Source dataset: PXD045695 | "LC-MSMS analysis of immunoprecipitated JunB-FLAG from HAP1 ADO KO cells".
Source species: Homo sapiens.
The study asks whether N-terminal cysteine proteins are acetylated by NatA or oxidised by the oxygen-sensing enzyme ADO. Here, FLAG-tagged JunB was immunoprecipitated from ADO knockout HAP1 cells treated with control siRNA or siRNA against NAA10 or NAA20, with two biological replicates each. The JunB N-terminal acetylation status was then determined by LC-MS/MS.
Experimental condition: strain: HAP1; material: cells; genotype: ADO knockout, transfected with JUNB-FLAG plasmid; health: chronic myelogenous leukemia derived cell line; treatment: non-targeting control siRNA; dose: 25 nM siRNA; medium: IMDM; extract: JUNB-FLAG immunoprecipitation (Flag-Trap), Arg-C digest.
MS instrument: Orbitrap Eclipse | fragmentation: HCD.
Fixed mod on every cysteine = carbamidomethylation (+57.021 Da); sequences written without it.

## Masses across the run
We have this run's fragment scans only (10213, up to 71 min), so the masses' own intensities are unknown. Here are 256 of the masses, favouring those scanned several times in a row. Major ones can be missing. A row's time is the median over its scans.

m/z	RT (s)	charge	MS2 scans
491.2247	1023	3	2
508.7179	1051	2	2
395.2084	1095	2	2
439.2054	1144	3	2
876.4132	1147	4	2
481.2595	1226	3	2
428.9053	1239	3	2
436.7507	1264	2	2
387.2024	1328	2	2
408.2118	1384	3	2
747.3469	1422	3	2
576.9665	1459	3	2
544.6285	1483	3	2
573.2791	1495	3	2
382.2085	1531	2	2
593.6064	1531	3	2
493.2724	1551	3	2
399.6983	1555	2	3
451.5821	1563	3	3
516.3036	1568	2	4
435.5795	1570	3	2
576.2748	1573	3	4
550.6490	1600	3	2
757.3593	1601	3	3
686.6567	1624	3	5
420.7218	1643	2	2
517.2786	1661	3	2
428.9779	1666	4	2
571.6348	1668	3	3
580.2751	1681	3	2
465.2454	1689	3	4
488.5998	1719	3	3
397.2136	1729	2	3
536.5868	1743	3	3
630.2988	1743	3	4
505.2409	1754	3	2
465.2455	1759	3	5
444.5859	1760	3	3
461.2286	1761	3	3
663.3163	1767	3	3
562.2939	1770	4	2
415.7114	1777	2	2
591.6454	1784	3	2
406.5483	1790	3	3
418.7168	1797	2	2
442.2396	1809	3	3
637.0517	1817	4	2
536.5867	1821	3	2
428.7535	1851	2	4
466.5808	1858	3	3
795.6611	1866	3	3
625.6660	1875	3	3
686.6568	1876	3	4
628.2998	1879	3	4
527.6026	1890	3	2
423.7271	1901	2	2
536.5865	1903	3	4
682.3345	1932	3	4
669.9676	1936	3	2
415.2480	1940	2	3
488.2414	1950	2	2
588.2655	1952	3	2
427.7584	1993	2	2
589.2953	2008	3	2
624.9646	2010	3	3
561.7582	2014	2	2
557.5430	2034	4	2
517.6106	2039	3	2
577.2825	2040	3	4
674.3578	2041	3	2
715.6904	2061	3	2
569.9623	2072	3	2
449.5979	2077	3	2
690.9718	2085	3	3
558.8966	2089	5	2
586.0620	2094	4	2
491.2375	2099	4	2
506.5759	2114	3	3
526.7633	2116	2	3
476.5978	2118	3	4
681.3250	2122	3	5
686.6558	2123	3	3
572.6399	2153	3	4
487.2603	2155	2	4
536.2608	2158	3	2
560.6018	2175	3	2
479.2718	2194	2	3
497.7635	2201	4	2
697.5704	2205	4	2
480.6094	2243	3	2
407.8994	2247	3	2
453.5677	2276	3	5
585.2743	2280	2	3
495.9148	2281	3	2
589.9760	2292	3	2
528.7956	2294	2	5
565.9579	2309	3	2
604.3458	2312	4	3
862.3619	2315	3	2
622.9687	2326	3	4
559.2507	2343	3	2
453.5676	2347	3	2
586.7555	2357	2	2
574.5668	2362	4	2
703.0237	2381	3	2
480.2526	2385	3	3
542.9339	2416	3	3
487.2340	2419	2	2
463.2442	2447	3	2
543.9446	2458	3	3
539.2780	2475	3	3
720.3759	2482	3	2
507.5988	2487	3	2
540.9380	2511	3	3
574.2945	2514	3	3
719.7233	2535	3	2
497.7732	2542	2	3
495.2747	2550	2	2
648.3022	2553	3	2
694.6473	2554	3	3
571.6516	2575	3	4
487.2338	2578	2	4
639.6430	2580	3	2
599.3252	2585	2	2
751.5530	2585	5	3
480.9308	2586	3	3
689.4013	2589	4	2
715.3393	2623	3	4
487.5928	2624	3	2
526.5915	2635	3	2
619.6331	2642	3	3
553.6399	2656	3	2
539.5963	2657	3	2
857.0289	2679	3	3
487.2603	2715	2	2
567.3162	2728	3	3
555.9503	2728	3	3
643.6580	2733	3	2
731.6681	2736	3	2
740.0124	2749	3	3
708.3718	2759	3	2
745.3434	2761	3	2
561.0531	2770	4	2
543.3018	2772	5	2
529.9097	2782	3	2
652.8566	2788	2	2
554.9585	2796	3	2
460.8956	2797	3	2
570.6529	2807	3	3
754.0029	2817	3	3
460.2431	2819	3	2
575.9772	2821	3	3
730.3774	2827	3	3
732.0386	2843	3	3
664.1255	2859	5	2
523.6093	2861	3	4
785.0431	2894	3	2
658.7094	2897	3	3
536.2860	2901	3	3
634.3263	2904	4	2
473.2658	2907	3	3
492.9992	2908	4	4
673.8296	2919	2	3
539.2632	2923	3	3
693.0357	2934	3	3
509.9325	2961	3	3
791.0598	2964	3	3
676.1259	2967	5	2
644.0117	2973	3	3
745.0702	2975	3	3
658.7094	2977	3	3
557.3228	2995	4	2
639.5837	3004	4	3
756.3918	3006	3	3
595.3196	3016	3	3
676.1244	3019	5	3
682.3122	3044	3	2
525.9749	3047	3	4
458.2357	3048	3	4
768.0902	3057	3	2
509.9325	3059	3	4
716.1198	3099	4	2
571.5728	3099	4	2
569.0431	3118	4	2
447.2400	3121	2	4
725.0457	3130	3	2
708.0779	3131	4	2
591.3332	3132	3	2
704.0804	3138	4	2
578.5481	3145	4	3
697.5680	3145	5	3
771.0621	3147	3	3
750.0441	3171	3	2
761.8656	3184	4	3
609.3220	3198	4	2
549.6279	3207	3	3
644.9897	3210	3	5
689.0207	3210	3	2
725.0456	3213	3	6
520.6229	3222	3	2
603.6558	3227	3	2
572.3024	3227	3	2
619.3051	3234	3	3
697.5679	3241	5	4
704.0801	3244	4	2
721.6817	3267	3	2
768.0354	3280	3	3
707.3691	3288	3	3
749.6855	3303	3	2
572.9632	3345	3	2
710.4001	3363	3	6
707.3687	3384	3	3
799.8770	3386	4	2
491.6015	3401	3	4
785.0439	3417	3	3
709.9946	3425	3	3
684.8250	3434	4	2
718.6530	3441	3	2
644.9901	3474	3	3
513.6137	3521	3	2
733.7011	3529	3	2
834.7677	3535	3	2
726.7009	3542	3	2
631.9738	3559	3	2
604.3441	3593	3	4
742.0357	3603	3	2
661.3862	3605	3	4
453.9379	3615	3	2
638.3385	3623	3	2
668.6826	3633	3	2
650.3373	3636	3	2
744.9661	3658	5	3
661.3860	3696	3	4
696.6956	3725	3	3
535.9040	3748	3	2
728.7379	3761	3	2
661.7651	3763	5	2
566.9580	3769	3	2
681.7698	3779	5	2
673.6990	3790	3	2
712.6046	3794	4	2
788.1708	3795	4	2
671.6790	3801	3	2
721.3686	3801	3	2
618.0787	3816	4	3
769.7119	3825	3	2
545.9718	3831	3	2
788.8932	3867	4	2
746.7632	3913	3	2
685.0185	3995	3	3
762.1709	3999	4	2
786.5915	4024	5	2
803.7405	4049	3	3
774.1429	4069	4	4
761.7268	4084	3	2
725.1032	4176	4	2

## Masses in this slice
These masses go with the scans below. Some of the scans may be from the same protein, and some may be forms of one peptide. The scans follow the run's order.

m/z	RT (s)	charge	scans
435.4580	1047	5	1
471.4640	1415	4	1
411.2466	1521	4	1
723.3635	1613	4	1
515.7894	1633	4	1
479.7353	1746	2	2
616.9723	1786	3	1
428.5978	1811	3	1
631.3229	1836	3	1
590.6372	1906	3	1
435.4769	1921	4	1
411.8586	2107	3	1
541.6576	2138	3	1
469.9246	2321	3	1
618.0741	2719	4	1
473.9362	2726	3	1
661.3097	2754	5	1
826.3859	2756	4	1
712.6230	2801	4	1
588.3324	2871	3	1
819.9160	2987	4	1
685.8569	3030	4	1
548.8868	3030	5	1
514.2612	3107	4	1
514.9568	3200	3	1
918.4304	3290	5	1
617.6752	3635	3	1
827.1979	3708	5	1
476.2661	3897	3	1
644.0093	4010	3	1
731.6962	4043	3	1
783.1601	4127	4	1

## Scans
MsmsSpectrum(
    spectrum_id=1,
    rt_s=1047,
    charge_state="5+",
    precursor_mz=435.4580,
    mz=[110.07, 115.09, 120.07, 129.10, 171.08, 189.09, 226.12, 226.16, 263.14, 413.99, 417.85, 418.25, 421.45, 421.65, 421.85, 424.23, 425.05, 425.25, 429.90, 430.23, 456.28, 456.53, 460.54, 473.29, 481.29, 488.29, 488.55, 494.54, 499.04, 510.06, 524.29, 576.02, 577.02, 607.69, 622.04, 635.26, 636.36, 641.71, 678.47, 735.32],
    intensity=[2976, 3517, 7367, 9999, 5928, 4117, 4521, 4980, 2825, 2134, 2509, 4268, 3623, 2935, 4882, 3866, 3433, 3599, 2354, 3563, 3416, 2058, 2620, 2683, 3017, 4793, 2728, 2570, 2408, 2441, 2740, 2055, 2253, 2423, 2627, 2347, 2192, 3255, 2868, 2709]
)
Marked peaks: no ion series assigned
Putative IDs: unidentified

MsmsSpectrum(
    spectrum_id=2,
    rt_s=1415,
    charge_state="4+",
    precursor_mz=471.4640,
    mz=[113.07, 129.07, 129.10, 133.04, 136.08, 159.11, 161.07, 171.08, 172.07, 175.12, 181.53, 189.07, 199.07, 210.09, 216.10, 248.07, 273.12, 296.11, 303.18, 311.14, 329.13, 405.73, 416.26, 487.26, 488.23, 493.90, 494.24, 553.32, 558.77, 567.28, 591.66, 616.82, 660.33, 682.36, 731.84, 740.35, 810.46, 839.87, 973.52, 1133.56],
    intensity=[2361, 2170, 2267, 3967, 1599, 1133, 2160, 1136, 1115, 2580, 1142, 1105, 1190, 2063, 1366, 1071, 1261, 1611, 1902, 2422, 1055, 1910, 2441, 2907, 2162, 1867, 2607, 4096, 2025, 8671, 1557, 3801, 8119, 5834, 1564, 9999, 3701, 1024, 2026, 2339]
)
Marked peaks:
y1	175.12
y2	303.18
y3	416.26
y4	553.32
y5	682.36
y6	810.46
y6 2+	405.73
y7	973.52
y7 2+	487.26
y8	1133.56
y8 2+	567.28
y9 2+	616.82
y10 2+	660.33
y11 2+	740.35
y11 3+	493.90
b2	216.10
b3	273.12
y8-NH3 2+	558.77
b2-NH3	199.07
int GM-CO	161.07
int NG	172.07
int GM	189.07
int CS	248.07
imm(C(cam))	133.04
imm(Y)	136.08
y11 3+ iso1	494.24
Putative IDs:
1. TNGMCSVCYKEHLQR (confidence 0.99)
From: AN1-type zinc finger protein 5 (ZFAND5, O76080) (or a close relative)

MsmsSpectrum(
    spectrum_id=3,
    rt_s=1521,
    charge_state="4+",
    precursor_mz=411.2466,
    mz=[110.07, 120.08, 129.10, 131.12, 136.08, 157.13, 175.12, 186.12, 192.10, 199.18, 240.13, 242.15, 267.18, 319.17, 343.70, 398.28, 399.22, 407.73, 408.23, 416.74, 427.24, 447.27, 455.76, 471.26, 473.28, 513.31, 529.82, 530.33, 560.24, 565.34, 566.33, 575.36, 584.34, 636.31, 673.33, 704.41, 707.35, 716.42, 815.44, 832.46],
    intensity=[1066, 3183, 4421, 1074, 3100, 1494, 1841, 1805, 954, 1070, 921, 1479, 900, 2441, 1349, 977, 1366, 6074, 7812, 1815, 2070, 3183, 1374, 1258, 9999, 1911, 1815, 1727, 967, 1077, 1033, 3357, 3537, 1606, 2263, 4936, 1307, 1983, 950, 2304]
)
Marked peaks:
y1	175.12
y3	319.17
y4	447.27
y5	575.36
y6	704.41
y7	832.46
y7 2+	416.74
y8 2+	473.28
y9 2+	529.82
y10 2+	565.34
b2	186.12
b4	398.28
b5	513.31
b6	584.34
y6-H2O 2+	343.70
y7-NH3	815.44
y7-H2O 2+	407.73
y7-NH3 2+	408.23
b3-H2O	267.18
b6-H2O	566.33
int IQ	242.15
int VLDA	399.22
Putative IDs:
1. GKVLDAIIQEKKSGR (confidence 0.99)
From: Structural maintenance of chromosomes protein 4 (SMC4, Q9NTJ3)

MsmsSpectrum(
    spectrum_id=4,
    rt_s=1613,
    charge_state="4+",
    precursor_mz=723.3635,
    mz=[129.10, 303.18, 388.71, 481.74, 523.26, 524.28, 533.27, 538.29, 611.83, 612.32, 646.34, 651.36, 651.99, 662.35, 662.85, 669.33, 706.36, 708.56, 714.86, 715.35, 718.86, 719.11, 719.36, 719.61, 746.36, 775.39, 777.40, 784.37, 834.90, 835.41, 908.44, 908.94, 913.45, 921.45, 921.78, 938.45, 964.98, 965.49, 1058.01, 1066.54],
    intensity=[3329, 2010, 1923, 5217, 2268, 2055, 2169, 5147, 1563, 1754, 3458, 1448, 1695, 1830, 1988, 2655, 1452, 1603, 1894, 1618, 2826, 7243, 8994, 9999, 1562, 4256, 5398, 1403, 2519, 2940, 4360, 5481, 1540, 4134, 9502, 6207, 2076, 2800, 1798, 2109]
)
Marked peaks:
y2	303.18
y4	533.27
y5	646.34
y6	775.39
y7	938.45
y8	1066.54
y10 2+	662.35
y12 2+	777.40
y13 2+	834.90
y14 2+	908.44
y15 2+	964.98
y17 2+	1058.01
y22 3+	921.45
b6 2+	388.71
b8 2+	481.74
b9 2+	538.29
b10 2+	611.83
b11 2+	669.33
b13 2+	784.37
b13 3+	523.26
precursor-H2O 4+	718.86
precursor-NH3 4+	719.11
b10 2+ iso1	612.32
y10 2+ iso1	662.85
precursor-NH3 4+ iso1	719.36
precursor-NH3 4+ iso2	719.61
y13 2+ iso1	835.41
y14 2+ iso1	908.94
y22 3+ iso1	921.78
y15 2+ iso1	965.49
Putative IDs:
1. KPRHQEGEIFDTEKEKYEITEQR (confidence 0.99)
From: Large ribosomal subunit protein eL6 (RPL6, Q02878)

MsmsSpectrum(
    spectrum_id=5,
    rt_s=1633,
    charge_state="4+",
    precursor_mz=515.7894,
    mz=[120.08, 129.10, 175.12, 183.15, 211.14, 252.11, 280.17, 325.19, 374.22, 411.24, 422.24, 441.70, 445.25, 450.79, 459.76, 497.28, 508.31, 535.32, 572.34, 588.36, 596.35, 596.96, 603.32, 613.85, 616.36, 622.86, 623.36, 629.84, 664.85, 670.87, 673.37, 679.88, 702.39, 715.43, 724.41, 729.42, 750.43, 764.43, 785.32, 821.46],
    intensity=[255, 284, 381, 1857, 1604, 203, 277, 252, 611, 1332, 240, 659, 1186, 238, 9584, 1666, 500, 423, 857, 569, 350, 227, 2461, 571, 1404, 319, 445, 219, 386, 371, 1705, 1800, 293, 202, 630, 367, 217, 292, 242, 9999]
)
Marked peaks:
y1	175.12
y3	374.22
y4	445.25
y6	603.32
y7	702.39
b2 2+	129.10
b7 2+	450.79
b8 2+	508.31
b9 2+	572.34
b10 2+	622.86
b11 2+	679.88
b12 2+	729.42
b10-H2O 2+	613.85
b11-H2O 2+	670.87
imm(F)	120.08
b10 2+ iso1	623.36
Putative IDs:
1. KKRNFILDQTNVSAAAQR (confidence 0.99)
From: Heterogeneous nuclear ribonucleoprotein U (HNRNPU, Q00839)
Likely interfering peptide: LPPGAVPPGAR (2+, m/z 516.30): b2 211.14, y5 497.28, b6 535.32, y6 596.35, y8 724.41, y9 821.46

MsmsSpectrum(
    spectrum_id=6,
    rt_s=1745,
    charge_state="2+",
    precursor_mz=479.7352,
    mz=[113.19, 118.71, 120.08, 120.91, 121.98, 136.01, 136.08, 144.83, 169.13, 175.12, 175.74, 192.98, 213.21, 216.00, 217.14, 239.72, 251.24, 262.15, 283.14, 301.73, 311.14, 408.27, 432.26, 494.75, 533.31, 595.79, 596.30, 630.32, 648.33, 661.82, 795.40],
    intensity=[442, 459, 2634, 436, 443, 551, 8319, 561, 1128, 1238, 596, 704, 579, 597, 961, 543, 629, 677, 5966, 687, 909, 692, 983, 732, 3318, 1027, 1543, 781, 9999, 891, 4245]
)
Marked peaks:
y1	175.12
y2	262.15
y4	432.26
y5	533.31
y6	648.33
y7	795.40
b2	311.14
y6-H2O	630.32
a2	283.14
imm(F)	120.08
imm(Y)	136.08
Putative IDs:
1. YFDTAVSR (confidence 0.90)

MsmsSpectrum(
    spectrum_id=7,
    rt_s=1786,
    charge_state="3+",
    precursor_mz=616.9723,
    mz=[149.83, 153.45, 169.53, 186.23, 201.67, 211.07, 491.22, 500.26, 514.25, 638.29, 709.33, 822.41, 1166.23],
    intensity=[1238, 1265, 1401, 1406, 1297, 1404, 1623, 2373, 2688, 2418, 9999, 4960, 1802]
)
Marked peaks:
y4	491.22
y5	638.29
y6	709.33
y7	822.41
b9 2+	514.25
Putative IDs:
1. NHIKSSCSLIAFNSDR (confidence 0.90)
From: Coronin-7 (CORO7, P57737)

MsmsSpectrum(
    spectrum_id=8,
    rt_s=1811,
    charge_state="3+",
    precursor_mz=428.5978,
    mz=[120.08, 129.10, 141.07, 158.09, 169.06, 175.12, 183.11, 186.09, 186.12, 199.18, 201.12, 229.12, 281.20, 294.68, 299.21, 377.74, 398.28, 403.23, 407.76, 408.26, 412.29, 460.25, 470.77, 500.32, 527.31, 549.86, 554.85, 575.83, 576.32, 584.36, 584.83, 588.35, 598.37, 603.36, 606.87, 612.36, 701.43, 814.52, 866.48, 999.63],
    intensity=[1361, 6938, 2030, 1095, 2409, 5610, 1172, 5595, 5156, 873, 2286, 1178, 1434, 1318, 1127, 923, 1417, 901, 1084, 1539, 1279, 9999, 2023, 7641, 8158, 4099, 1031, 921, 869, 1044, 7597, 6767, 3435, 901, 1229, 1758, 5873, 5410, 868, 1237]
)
Marked peaks:
y1	175.12
y3	403.23
y4	460.25
y5	588.35
y5 2+	294.68
y6	701.43
y7	814.52
y7 2+	407.76
y9	999.63
y9 2+	500.32
y10 2+	549.86
y11 2+	606.87
b2	186.09
y11-NH3 2+	598.37
b2-NH3	169.06
a2	158.09
int GK	186.12
int ID-CO	201.12
int ID	229.12
int GKL	299.21
int VGKL	398.28
int GKLL	412.29
Putative IDs:
1. ANVGKLLKGIDR (confidence 0.99)
From: Eukaryotic translation initiation factor 3 subunit K (EIF3K, Q9UBQ5)

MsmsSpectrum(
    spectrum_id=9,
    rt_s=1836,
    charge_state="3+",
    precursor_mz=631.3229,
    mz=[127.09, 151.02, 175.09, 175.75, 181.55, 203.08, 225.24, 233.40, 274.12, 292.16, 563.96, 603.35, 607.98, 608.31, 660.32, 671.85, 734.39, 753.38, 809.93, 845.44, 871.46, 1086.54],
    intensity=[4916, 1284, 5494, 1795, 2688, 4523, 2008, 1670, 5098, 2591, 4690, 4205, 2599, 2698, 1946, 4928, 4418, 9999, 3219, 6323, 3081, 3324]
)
Marked peaks:
y5	603.35
y6	734.39
y9	1086.54
y11 2+	671.85
y12 2+	753.38
y13 2+	809.93
y14 2+	845.44
y14 3+	563.96
b2	203.08
b3	274.12
a2	175.09
int YK	292.16
Putative IDs:
1. AMAIYKQSQHMTEVVR (confidence 0.99)
From: Cellular tumor antigen p53 (TP53, P04637)

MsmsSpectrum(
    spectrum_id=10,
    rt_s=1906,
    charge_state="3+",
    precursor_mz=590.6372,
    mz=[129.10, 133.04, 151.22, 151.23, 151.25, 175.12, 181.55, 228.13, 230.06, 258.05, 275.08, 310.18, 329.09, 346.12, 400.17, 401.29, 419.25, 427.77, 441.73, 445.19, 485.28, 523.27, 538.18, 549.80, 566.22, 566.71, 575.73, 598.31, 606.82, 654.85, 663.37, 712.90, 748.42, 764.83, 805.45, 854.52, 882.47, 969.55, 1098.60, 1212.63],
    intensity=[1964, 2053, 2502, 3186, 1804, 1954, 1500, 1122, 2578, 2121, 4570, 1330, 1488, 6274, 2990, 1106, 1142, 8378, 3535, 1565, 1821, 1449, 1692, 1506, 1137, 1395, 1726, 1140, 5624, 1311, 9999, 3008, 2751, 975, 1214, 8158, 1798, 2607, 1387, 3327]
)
Marked peaks:
y1	175.12
y3	401.29
y7	854.52
y7 2+	427.77
y8	969.55
y8 2+	485.28
y9	1098.60
y9 2+	549.80
y10	1212.63
y10 2+	606.82
y11 2+	663.37
y12 2+	712.90
y13 2+	748.42
y14 2+	805.45
b2	275.08
b3	346.12
b4	445.19
y7-NH3 2+	419.25
y10-NH3 2+	598.31
y11-NH3 2+	654.85
b2-NH3	258.05
b3-NH3	329.09
a1	133.04
int IN	228.13
Putative IDs:
1. CNAVINEDPNNKLIR (confidence 0.99)
From: Kinesin-like protein KIF1A (KIF1A, Q12756)

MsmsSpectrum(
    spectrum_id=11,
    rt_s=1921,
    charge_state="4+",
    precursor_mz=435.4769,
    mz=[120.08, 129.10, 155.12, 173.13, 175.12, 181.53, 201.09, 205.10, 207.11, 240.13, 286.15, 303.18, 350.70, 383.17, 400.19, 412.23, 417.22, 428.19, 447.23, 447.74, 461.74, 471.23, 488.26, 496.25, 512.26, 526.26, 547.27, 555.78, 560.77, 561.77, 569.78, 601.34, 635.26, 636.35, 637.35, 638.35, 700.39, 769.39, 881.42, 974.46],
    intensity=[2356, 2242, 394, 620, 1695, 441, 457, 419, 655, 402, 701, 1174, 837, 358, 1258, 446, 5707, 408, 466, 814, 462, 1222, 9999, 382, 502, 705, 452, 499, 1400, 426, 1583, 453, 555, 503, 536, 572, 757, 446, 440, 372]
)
Marked peaks:
y1	175.12
y2	303.18
y3	417.22
y4	488.26
y5	601.34
b9 2+	461.74
b10 2+	526.26
b11 2+	569.78
y2-NH3	286.15
y3-NH3	400.19
y4-NH3	471.23
b2-H2O	240.13
b11-H2O 2+	560.77
int AE	201.09
int FG	205.10
imm(F)	120.08
Putative IDs:
1. KEGGKFGFAESIANQR (confidence 0.90)
From: Exosome complex component RRP45 (EXOSC9, Q06265)

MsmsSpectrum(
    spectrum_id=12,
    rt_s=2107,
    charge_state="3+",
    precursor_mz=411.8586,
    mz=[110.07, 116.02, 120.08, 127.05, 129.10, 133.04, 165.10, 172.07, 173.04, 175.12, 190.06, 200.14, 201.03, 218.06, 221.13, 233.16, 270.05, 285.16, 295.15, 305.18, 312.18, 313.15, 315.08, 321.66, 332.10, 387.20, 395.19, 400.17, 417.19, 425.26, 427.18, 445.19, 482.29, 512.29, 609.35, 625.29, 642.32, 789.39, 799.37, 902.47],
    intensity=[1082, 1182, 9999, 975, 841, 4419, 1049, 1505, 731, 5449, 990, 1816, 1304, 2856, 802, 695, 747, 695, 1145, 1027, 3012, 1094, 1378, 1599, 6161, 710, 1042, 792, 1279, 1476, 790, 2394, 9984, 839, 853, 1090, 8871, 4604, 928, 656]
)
Marked peaks:
y1	175.12
y2	312.18
y3	425.26
y4	482.29
y5	642.32
y5 2+	321.66
y6	789.39
y6 2+	395.19
y7	902.47
b2	218.06
b3	332.10
b4	445.19
y2-NH3	295.15
y5-NH3	625.29
y5-NH3 2+	313.15
b3-NH3	315.08
b4-H2O	427.18
a1	133.04
a2	190.06
a4	417.19
int GN	172.07
int GNL	285.16
imm(H)	110.07
imm(F)	120.08
Putative IDs:
1. CGNLFCGLHR (confidence 0.99)
From: AN1-type zinc finger protein 5 (ZFAND5, O76080)

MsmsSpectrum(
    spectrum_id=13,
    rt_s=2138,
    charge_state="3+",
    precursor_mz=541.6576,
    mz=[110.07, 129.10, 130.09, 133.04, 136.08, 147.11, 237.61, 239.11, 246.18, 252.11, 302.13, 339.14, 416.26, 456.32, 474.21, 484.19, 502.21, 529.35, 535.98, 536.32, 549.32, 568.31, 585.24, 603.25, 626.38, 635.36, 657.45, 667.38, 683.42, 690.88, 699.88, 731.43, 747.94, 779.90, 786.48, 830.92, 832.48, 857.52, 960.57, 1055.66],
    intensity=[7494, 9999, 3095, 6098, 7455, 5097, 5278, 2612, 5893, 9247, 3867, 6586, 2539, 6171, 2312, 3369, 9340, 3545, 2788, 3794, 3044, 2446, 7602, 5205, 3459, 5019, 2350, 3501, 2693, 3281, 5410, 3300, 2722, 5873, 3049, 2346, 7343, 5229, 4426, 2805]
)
Marked peaks:
y3	416.26
y4	529.35
y5	657.45
y6	786.48
y7	857.52
y9	1055.66
y11 2+	626.38
y12 2+	683.42
y13 2+	747.94
b5	568.31
b6	667.38
precursor-NH3 3+	535.98
precursor-NH3 3+ iso1	536.32
Putative IDs:
1. KENPVVVAEKIQRI (confidence 0.99)
From: AN1-type zinc finger protein 5 (ZFAND5, O76080)

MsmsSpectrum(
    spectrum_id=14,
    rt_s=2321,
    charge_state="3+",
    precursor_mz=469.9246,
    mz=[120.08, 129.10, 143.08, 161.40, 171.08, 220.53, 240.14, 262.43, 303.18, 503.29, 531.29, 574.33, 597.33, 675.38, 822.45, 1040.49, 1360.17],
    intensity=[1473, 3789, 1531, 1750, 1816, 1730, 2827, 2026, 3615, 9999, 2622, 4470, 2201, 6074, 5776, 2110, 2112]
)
Marked peaks:
y2	303.18
y4	503.29
y5	574.33
y6	675.38
y7	822.45
y9-H2O 2+	531.29
imm(F)	120.08
Putative IDs:
1. NTLEKFTASIQR (confidence 0.90)
From: Structural maintenance of chromosomes protein 4 (SMC4, Q9NTJ3)

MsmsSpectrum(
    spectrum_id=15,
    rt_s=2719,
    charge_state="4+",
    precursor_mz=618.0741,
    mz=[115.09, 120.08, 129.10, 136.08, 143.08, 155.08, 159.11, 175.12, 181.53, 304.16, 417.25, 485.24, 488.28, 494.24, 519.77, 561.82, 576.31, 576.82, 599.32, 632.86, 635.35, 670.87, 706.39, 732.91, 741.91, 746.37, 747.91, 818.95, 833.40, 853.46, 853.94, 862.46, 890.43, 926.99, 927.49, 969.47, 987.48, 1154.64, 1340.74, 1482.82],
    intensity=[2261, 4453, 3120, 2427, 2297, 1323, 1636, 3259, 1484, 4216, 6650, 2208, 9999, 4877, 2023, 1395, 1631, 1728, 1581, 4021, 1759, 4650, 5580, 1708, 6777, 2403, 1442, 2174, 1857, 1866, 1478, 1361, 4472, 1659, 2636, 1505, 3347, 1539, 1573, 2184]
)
Marked peaks:
y1	175.12
y2	304.16
y3	417.25
y4	488.28
y6	746.37
y7	833.40
y8	890.43
y9	987.48
y9 2+	494.24
y16 2+	927.49
b2	143.08
b10 2+	519.77
b11 2+	576.31
b12 2+	632.86
b13 2+	706.39
b14	1482.82
b14 2+	741.91
b16 2+	818.95
b17 2+	862.46
b18 2+	926.99
y5-H2O	599.32
y9-H2O	969.47
b6-H2O	485.24
b14-H2O 2+	732.91
b17-H2O 2+	853.46
b17-NH3 2+	853.94
a2	115.09
int PG	155.08
imm(F)	120.08
b11 2+ iso1	576.82
Putative IDs:
1. AASVSSLHERILFAPGSEEAIER (confidence 0.99)
From: Kinesin-like protein KIF1A (KIF1A, Q12756)

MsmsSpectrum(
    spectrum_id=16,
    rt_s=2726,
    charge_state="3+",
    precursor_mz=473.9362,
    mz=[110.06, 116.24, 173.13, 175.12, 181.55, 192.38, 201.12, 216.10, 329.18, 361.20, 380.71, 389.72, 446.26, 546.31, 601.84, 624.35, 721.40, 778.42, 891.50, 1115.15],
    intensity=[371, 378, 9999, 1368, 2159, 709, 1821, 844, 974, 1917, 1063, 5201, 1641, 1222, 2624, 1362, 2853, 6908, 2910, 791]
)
Marked peaks:
y1	175.12
y5	624.35
y6	721.40
y6 2+	361.20
y7	778.42
y7 2+	389.72
y8	891.50
y8 2+	446.26
y10 2+	546.31
b2	201.12
b3	329.18
y7-H2O 2+	380.71
y11-NH3 2+	601.84
a2	173.13
int QS	216.10
Putative IDs:
1. SLQSLLGPSSKFR (confidence 0.99)
From: Coronin-7 (CORO7, P57737)

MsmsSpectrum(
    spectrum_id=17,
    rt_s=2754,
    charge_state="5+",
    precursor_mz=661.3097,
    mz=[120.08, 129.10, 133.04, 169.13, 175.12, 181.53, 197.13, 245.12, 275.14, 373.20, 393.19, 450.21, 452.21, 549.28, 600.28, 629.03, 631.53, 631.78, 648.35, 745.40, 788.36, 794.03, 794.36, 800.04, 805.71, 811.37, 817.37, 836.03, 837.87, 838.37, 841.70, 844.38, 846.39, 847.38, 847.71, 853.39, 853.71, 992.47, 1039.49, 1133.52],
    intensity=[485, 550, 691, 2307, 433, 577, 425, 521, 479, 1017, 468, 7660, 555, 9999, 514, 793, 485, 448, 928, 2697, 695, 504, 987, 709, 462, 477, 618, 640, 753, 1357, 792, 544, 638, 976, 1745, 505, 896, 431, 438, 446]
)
Marked peaks:
y1	175.12
y3	393.19
y4	450.21
y5	549.28
y5 2+	275.14
y6	648.35
y7	745.40
y7 2+	373.20
y9	992.47
b15 2+	846.39
b21 3+	800.04
b22 3+	853.39
b11-NH3	1133.52
b15-NH3 2+	837.87
b18-NH3 2+	1039.49
a3	245.12
int PV-CO	169.13
int PV	197.13
imm(F)	120.08
imm(C(cam))	133.04
b15-NH3 2+ iso1	838.37
b22 3+ iso1	853.71
Putative IDs:
1. QSGTAKISFDDQHFEKFQSESCPVVGMSR (confidence 0.90)
From: Kinesin-like protein KIF1A (KIF1A, Q12756)

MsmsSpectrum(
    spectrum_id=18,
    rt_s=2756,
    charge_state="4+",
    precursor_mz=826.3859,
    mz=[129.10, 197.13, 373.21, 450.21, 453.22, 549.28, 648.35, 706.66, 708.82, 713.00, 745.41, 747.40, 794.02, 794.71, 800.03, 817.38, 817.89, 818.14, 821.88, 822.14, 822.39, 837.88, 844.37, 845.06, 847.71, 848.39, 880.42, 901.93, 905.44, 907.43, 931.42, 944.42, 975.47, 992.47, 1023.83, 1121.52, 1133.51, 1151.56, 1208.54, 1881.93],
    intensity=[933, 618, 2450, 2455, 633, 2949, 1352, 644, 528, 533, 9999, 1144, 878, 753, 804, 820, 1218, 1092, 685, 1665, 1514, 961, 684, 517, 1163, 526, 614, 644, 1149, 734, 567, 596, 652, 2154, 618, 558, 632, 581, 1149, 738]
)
Same neutral mass as scan 17, in a different charge state and at about the same time. Recurring here: scan 17's b21 3+, y4, y5, y6, y7, y7 2+ and y9.
Marked peaks:
y4	450.21
y5	549.28
y6	648.35
y7	745.41
y7 2+	373.21
y8	905.44
y8 2+	453.22
y9	992.47
y10	1121.52
y11	1208.54
b21 3+	800.03
b11-NH3	1133.51
b15-NH3 2+	837.88
b16-NH3 2+	901.93
b17-NH3 2+	975.47
precursor-H2O 4+	821.88
precursor-NH3 4+	822.14
int PV	197.13
precursor-NH3 4+ iso1	822.39
Putative IDs:
1. QSGTAKISFDDQHFEKFQSESCPVVGMSR (confidence 0.90)
From: Kinesin-like protein KIF1A (KIF1A, Q12756)

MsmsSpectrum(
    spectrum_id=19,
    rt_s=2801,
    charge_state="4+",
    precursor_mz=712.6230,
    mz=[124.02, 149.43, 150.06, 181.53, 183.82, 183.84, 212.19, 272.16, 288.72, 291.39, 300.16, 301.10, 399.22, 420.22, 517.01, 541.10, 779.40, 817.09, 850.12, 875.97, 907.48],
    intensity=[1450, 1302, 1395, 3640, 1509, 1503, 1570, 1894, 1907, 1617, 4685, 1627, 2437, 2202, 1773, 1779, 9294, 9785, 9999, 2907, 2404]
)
Marked peaks:
y4	420.22
y16 2+	875.97
y21 3+	779.40
y22 3+	817.09
y23 3+	850.12
b3	300.16
b4	399.22
a3	272.16
Putative IDs:
1. [+42.0106]-SGLVLGQRDEPAGHRLSQEEILGSTR (confidence 0.60)
From: Kinesin light chain 4 (KLC4, Q9NSK0), if the peptide is right

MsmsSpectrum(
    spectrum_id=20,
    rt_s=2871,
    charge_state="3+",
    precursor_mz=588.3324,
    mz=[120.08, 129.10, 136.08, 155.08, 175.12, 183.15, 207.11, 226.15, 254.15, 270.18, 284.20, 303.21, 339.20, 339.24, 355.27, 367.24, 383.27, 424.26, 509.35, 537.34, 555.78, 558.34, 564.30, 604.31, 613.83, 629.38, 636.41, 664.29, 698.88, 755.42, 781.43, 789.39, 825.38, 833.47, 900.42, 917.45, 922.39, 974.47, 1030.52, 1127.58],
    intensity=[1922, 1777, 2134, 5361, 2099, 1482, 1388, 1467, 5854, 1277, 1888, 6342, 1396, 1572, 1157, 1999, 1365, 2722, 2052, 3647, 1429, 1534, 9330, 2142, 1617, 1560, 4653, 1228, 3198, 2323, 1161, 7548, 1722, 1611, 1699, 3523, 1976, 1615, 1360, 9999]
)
Marked peaks:
y1	175.12
y2	303.21
y5	604.31
y7	789.39
y8	917.45
y9	1030.52
y10	1127.58
y10 2+	564.30
y11 2+	613.83
y13 2+	698.88
y14 2+	755.42
y16 2+	833.47
b2	155.08
b3	254.15
b4	367.24
b5	424.26
b6	537.34
b7	636.41
y8-NH3	900.42
y10-NH3 2+	555.78
a3	226.15
a4	339.24
a6	509.35
int GVL	270.18
int LGI	284.20
int PLQ	339.20
int VLGI	383.27
Putative IDs:
1. PGVLGIVPLQGQGEDKR (confidence 0.99)
From: Coronin-7 (CORO7, P57737)

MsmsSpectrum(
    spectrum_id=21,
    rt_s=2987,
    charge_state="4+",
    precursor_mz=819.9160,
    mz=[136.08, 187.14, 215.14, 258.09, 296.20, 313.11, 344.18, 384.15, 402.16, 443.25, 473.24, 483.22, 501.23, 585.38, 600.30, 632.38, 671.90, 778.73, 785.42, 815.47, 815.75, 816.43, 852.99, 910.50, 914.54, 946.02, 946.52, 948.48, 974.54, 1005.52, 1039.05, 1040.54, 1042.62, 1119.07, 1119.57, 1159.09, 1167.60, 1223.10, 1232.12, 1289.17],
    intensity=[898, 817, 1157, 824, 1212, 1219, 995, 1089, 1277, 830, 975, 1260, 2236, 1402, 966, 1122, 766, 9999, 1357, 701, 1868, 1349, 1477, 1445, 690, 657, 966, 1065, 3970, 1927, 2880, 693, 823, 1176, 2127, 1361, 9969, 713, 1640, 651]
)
Marked peaks:
y5	585.38
y7	815.47
y8	914.54
y9	1042.62
y15 2+	852.99
y16 2+	910.50
y17 2+	946.02
y18 2+	974.54
y19 2+	1039.05
y20 2+	1119.07
y21 2+	1167.60
y21 3+	778.73
y22 2+	1232.12
b5	402.16
b6	501.23
b7	600.30
b11	1040.54
y21-NH3 2+	1159.09
b4-H2O	313.11
b5-H2O	384.15
b6-H2O	483.22
b24-NH3 2+	1223.10
a6	473.24
int TL-CO	187.14
int TL	215.14
int PC	258.09
int TLE	344.18
int VTLE	443.25
imm(Y)	136.08
y17 2+ iso1	946.52
y20 2+ iso1	1119.57
Putative IDs:
1. GGSEAVVTLEPCEGADTYVNGKKVTEPSILR (confidence 0.99)
From: Kinesin-like protein KIF1A (KIF1A, Q12756)

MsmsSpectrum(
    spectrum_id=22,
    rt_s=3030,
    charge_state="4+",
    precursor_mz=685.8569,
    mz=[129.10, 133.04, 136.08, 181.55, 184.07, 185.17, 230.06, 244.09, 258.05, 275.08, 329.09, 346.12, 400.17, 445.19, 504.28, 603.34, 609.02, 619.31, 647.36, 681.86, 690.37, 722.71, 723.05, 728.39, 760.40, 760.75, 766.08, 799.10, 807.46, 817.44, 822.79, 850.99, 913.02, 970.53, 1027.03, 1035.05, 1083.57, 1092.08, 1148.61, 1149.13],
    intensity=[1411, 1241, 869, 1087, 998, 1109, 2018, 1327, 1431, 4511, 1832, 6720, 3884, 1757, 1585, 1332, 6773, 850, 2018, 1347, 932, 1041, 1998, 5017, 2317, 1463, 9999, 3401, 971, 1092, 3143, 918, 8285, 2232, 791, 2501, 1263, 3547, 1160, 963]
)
Against scan 10, this peptide measures about 970.51 Da heavier. The peaks in common include that scan's b2, b3 and b4. Shifted by that mass, divided by the ion's charge: that scan's y7 2+ to 913.02 (y15 2+ here), y8 2+ to 970.53 (y16 2+ here), y9 2+ to 1035.05 (y17 2+ here), y10 2+ to 1092.08 (y18 2+ here), y11 2+ to 1148.61 (y19 2+ here).
Marked peaks:
y4	504.28
y5	619.31
y13 2+	807.46
y15 2+	913.02
y15 3+	609.02
y16 2+	970.53
y16 3+	647.36
y17 2+	1035.05
y17 3+	690.37
y18 2+	1092.08
y18 3+	728.39
y19 2+	1148.61
y19 3+	766.08
y20 3+	799.10
y21 3+	822.79
b2	275.08
b3	346.12
b4	445.19
y18-NH3 2+	1083.57
b2-NH3	258.05
b3-NH3	329.09
a1	133.04
int NE	244.09
Putative IDs:
1. CNAVINEDPNNKLIRELKDEVTR (confidence 0.90)
From: Kinesin-like protein KIF1A (KIF1A, Q12756)

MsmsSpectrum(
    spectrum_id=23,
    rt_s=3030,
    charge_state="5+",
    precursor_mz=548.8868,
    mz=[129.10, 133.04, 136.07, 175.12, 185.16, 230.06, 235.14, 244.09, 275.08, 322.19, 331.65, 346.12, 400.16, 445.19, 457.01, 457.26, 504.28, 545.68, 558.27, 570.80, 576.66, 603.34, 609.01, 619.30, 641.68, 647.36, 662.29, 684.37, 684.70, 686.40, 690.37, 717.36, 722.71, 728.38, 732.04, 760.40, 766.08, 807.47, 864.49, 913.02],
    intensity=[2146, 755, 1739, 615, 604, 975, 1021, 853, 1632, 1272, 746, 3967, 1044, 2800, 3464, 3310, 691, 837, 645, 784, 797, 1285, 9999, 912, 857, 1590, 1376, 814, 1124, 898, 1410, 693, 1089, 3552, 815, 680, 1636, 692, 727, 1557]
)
The same neutral mass as scan 22, in a different charge state and at about the same time. Recurring here: scan 22's y5, y13 2+, y15 2+, y15 3+, y16 3+, y17 3+, y18 3+ and y19 3+.
Marked peaks:
y1	175.12
y4	504.28
y5	619.30
y11 2+	686.40
y13 2+	807.47
y14 2+	864.49
y14 3+	576.66
y15 2+	913.02
y15 3+	609.01
y16 3+	647.36
y17 3+	690.37
y18 3+	728.38
y19 3+	766.08
b2	275.08
b3	346.12
b4	445.19
b5	558.27
a1	133.04
int NE	244.09
Putative IDs:
1. CNAVINEDPNNKLIRELKDEVTR (confidence 0.99)
From: Kinesin-like protein KIF1A (KIF1A, Q12756)

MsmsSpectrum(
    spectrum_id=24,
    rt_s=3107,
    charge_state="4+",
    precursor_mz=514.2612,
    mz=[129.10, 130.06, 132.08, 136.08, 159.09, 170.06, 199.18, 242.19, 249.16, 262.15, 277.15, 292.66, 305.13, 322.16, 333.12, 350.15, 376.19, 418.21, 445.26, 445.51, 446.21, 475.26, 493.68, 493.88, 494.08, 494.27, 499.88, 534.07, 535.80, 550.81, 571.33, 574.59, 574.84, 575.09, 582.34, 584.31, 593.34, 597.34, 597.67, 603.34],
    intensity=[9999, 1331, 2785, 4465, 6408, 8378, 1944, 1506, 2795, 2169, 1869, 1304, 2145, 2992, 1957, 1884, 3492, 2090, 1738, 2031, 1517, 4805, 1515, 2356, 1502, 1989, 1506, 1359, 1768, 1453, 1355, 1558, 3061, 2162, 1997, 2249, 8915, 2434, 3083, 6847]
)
Marked peaks:
y2	262.15
imm(Y)	136.08
Putative IDs:
1. LDYESKLEALQKQMDSR (confidence 0.60)
From: Kinesin-like protein KIF1A (KIF1A, Q12756), if the peptide is right

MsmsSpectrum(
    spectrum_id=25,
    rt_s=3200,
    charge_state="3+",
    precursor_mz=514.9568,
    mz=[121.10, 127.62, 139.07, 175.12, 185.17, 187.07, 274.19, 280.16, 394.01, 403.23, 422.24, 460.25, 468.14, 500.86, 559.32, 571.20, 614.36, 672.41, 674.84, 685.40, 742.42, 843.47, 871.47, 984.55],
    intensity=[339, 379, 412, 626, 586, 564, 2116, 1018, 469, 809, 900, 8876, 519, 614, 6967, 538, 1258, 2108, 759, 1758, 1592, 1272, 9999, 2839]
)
Marked peaks:
y1	175.12
y2	274.19
y3	403.23
y4	460.25
y5	559.32
y5 2+	280.16
y6	672.41
b6	614.36
b7	685.40
b8	742.42
b9	871.47
b10	984.55
a9	843.47
int GE	187.07
Putative IDs:
1. SSLRGLAGEIVGEVR (confidence 0.99)
From: Regulator of microtubule dynamics protein 3 (RMDN3, Q96TC7)

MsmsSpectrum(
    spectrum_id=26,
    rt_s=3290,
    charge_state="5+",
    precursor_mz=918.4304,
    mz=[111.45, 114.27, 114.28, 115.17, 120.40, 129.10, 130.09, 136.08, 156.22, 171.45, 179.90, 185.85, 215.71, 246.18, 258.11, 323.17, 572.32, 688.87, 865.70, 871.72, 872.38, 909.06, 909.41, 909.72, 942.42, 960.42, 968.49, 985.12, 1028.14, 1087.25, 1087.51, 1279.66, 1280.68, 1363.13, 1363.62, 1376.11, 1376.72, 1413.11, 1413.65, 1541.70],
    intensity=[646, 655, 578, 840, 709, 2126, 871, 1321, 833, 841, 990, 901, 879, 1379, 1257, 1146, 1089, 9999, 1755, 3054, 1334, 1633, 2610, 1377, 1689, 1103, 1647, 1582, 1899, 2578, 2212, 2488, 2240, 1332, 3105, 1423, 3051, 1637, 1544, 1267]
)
Marked peaks:
y2	246.18
y4	572.32
y11	1279.66
y12	1376.72
y12 2+	688.87
b23 2+	1363.13
b23 3+	909.06
int PPQ	323.17
imm(Y)	136.08
b23 2+ iso1	1363.62
Putative IDs:
1. TTENNYCPHYEKVSGDYGHPVYIVQEMPPQSPANIYYKV (confidence 0.60)
From: Ephrin-B1 (EFNB1, P98172), if the peptide is right

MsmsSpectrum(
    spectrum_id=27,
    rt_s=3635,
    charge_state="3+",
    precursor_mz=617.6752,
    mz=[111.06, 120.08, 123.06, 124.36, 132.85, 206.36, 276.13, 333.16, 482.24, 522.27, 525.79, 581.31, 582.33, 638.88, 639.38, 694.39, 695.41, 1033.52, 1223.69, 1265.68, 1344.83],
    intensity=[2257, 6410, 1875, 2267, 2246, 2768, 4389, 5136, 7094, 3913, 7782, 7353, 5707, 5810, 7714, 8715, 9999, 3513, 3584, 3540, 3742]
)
Marked peaks:
y4	482.24
y5	581.31
y6	694.39
y9 2+	525.79
y10 2+	582.33
y11 2+	638.88
y12 2+	695.41
int FQ	276.13
int GFQ	333.16
imm(F)	120.08
y11 2+ iso1	639.38
Putative IDs:
1. EGFQLLLNNKLVYGSR (confidence 0.90)
From: Regulator of microtubule dynamics protein 3 (RMDN3, Q96TC7)

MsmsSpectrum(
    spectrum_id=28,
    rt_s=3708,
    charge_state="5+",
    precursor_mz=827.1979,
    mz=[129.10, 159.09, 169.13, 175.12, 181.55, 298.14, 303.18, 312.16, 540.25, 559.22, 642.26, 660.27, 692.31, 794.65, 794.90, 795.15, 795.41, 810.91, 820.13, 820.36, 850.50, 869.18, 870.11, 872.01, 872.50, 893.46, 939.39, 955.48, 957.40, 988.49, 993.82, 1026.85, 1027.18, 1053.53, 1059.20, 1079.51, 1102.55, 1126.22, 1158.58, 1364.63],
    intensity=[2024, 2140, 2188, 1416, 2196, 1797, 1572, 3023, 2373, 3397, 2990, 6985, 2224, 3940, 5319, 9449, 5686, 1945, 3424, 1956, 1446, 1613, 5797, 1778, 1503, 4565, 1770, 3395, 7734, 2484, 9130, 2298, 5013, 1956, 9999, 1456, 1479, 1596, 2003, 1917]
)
Marked peaks:
y1	175.12
y2	303.18
y5	692.31
y6	820.36
y8	1079.51
y8 2+	540.25
y11	1364.63
y13 2+	810.91
y16 2+	988.49
y22 3+	893.46
y23 3+	955.48
y24 3+	993.82
y25 3+	1026.85
y26 3+	1059.20
b5	559.22
b6	660.27
b9	957.40
b6-H2O	642.26
b9-H2O	939.39
int PAE	298.14
int PVD	312.16
imm(W)	159.09
y25 3+ iso1	1027.18
Putative IDs:
1. TPCAETPAEPVDWAFAQRELLEKQGIDMKQEMEQR (confidence 0.90)
From: Kinesin-like protein KIF1A (KIF1A, Q12756)

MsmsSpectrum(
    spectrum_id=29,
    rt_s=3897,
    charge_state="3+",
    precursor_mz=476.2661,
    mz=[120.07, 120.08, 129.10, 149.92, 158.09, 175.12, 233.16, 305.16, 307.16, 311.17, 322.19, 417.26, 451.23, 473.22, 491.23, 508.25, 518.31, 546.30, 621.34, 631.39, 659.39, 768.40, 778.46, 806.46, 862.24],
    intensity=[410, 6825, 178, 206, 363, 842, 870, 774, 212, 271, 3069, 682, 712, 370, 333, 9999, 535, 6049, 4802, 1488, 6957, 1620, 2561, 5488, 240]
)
Marked peaks:
y1	175.12
y2	322.19
y3	451.23
y4	508.25
y5	621.34
y5 2+	311.17
y6	768.40
b3	417.26
b4	546.30
b5	659.39
b6	806.46
y1-NH3	158.09
y2-NH3	305.16
y4-NH3	491.23
a4	518.31
a5	631.39
a6	778.46
imm(F)	120.08
Putative IDs:
1. RFLELFLGEFR (confidence 0.99)
From: Protein phosphatase 1E (PPM1E, Q8WY54)

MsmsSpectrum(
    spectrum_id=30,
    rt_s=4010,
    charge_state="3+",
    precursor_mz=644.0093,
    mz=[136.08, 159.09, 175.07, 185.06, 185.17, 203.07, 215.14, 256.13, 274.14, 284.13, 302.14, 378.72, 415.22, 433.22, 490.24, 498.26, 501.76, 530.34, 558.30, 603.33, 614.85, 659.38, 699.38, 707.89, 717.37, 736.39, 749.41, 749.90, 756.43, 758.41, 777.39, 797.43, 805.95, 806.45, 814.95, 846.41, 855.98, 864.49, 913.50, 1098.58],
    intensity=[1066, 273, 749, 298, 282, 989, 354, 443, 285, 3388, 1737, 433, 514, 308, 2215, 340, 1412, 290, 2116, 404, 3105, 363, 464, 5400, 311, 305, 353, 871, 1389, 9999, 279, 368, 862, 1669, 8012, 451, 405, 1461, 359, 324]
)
Marked peaks:
y4	433.22
y5	490.24
y6	603.33
y7	717.37
y8	846.41
y9 2+	501.76
y10 2+	558.30
y11 2+	614.85
y12 2+	707.89
y13 2+	758.41
y14 2+	814.95
y15 2+	864.49
b2	203.07
b3	302.14
b4	415.22
b13 2+	749.41
y10-NH3	1098.58
y12-NH3 2+	699.38
y13-NH3 2+	749.90
y14-H2O 2+	805.95
y14-NH3 2+	806.45
y15-NH3 2+	855.98
b2-H2O	185.06
b3-H2O	284.13
b5-H2O	498.26
b7-H2O	797.43
a2	175.07
a3	274.14
int LT	215.14
imm(W)	159.09
Putative IDs:
1. DSVLTWLLRENLGGNSR (confidence 0.99)
From: Kinesin-like protein KIF1A (KIF1A, Q12756) (or a close relative)

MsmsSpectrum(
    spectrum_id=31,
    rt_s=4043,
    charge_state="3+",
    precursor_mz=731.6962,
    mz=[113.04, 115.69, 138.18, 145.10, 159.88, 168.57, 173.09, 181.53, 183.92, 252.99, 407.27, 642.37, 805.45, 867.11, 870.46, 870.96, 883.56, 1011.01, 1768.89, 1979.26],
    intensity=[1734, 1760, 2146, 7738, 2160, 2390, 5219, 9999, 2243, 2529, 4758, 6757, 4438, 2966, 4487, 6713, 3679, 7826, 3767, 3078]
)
Marked peaks:
y5	642.37
y7	883.56
y16 2+	1011.01
b2	173.09
a2	145.10
Putative IDs:
1. TASSWEEDWFAKIPLAWR (confidence 0.60)
From: Carbohydrate sulfotransferase 12 (CHST12, Q9NRB3), if the peptide is right

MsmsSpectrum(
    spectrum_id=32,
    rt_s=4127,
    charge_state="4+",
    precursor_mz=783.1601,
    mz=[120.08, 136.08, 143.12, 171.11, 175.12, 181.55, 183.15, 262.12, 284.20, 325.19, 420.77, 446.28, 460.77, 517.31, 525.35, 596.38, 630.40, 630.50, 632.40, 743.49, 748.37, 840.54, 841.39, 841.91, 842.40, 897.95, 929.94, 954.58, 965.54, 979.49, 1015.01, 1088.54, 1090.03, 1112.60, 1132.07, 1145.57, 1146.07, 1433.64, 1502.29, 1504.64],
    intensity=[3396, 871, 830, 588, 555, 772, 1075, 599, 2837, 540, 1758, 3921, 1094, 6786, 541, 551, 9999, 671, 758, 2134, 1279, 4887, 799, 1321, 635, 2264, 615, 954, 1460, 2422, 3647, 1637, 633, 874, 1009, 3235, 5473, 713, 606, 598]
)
Marked peaks:
y1	175.12
y4	446.28
y5	517.31
y6	630.40
y7	743.49
y8	840.54
y8 2+	420.77
y9	954.58
b2	171.11
b3	284.20
b5	525.35
b6	596.38
b11	1112.60
b14 2+	748.37
b16 2+	897.95
b17 2+	979.49
b18 2+	1015.01
b19 2+	1088.54
b20 2+	1145.57
a2	143.12
int FN	262.12
int NPL	325.19
imm(F)	120.08
imm(Y)	136.08
b20 2+ iso1	1146.07
Putative IDs:
1. GILLQAASDKDMHDWLYAFNPLLAGTIR (confidence 0.99)
From: Kinesin-like protein KIF1A (KIF1A, Q12756)

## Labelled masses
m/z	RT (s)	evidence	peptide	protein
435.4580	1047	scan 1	unknown	-
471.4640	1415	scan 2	TNGMCSVCYKEHLQR	ZFAND5 (or a close relative)
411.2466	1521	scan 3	GKVLDAIIQEKKSGR	SMC4
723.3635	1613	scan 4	KPRHQEGEIFDTEKEKYEITEQR	RPL6
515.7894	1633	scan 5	KKRNFILDQTNVSAAAQR	HNRNPU
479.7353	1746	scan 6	YFDTAVSR	-
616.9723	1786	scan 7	NHIKSSCSLIAFNSDR	CORO7
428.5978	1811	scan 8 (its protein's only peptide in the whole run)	ANVGKLLKGIDR	EIF3K (rests on one peptide)
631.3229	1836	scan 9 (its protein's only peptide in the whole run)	AMAIYKQSQHMTEVVR	TP53 (rests on one peptide)
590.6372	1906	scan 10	CNAVINEDPNNKLIR	KIF1A
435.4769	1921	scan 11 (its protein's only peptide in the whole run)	KEGGKFGFAESIANQR	EXOSC9 (rests on one peptide)
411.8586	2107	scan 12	CGNLFCGLHR	ZFAND5
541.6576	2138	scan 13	KENPVVVAEKIQRI	ZFAND5
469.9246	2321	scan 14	NTLEKFTASIQR	SMC4
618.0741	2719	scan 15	AASVSSLHERILFAPGSEEAIER	KIF1A
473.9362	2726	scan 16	SLQSLLGPSSKFR	CORO7
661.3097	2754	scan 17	QSGTAKISFDDQHFEKFQSESCPVVGMSR	KIF1A
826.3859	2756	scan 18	QSGTAKISFDDQHFEKFQSESCPVVGMSR	KIF1A
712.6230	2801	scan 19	[+42.0106]-SGLVLGQRDEPAGHRLSQEEILGSTR (uncertain)	KLC4, if the peptide is right
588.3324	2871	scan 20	PGVLGIVPLQGQGEDKR	CORO7
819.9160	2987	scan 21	GGSEAVVTLEPCEGADTYVNGKKVTEPSILR	KIF1A
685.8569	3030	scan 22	CNAVINEDPNNKLIRELKDEVTR	KIF1A
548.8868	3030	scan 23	CNAVINEDPNNKLIRELKDEVTR	KIF1A
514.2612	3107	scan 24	LDYESKLEALQKQMDSR (uncertain)	KIF1A, if the peptide is right
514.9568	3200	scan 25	SSLRGLAGEIVGEVR	RMDN3
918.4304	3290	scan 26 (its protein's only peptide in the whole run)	TTENNYCPHYEKVSGDYGHPVYIVQEMPPQSPANIYYKV (uncertain)	EFNB1, if the peptide is right (rests on one peptide)
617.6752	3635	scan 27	EGFQLLLNNKLVYGSR	RMDN3
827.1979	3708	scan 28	TPCAETPAEPVDWAFAQRELLEKQGIDMKQEMEQR	KIF1A
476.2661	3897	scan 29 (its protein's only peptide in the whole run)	RFLELFLGEFR	PPM1E (rests on one peptide)
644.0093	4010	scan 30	DSVLTWLLRENLGGNSR	KIF1A (or a close relative)
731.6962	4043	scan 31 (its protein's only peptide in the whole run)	TASSWEEDWFAKIPLAWR (uncertain)	CHST12, if the peptide is right (rests on one peptide)
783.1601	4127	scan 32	GILLQAASDKDMHDWLYAFNPLLAGTIR	KIF1A

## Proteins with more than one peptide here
- Scans 2, 12 and 13: 3 peptides of AN1-type zinc finger protein 5 (ZFAND5, O76080). These scans cover residues 26-40, 170-179 and 200-213 of its 213 residues. 1 of the peptides could also come from a close relative.
- Scans 3 and 14: 2 peptides of Structural maintenance of chromosomes protein 4 (SMC4, Q9NTJ3). These scans cover residues 597-611 and 816-827 of its 1288 residues.
- Scans 7, 16 and 20: 3 peptides of Coronin-7 (CORO7, P57737). These scans cover residues 36-68 and 462-474 of its 925 residues.
- Scans 10, 15, 17, 18, 21, 22, 23, 28, 30 and 32: 8 peptides of Kinesin-like protein KIF1A (KIF1A, Q12756). These scans cover residues 308-324, 356-378, 414-436, 549-579, 607-641, 905-933 and 1650-1677 of its 1690 residues. 1 of the peptides could also come from a close relative. Scan 24 may belong here too.
- Scans 25 and 27: 2 peptides of Regulator of microtubule dynamics protein 3 (RMDN3, Q96TC7). These scans cover residues 113-127 and 258-273 of its 470 residues.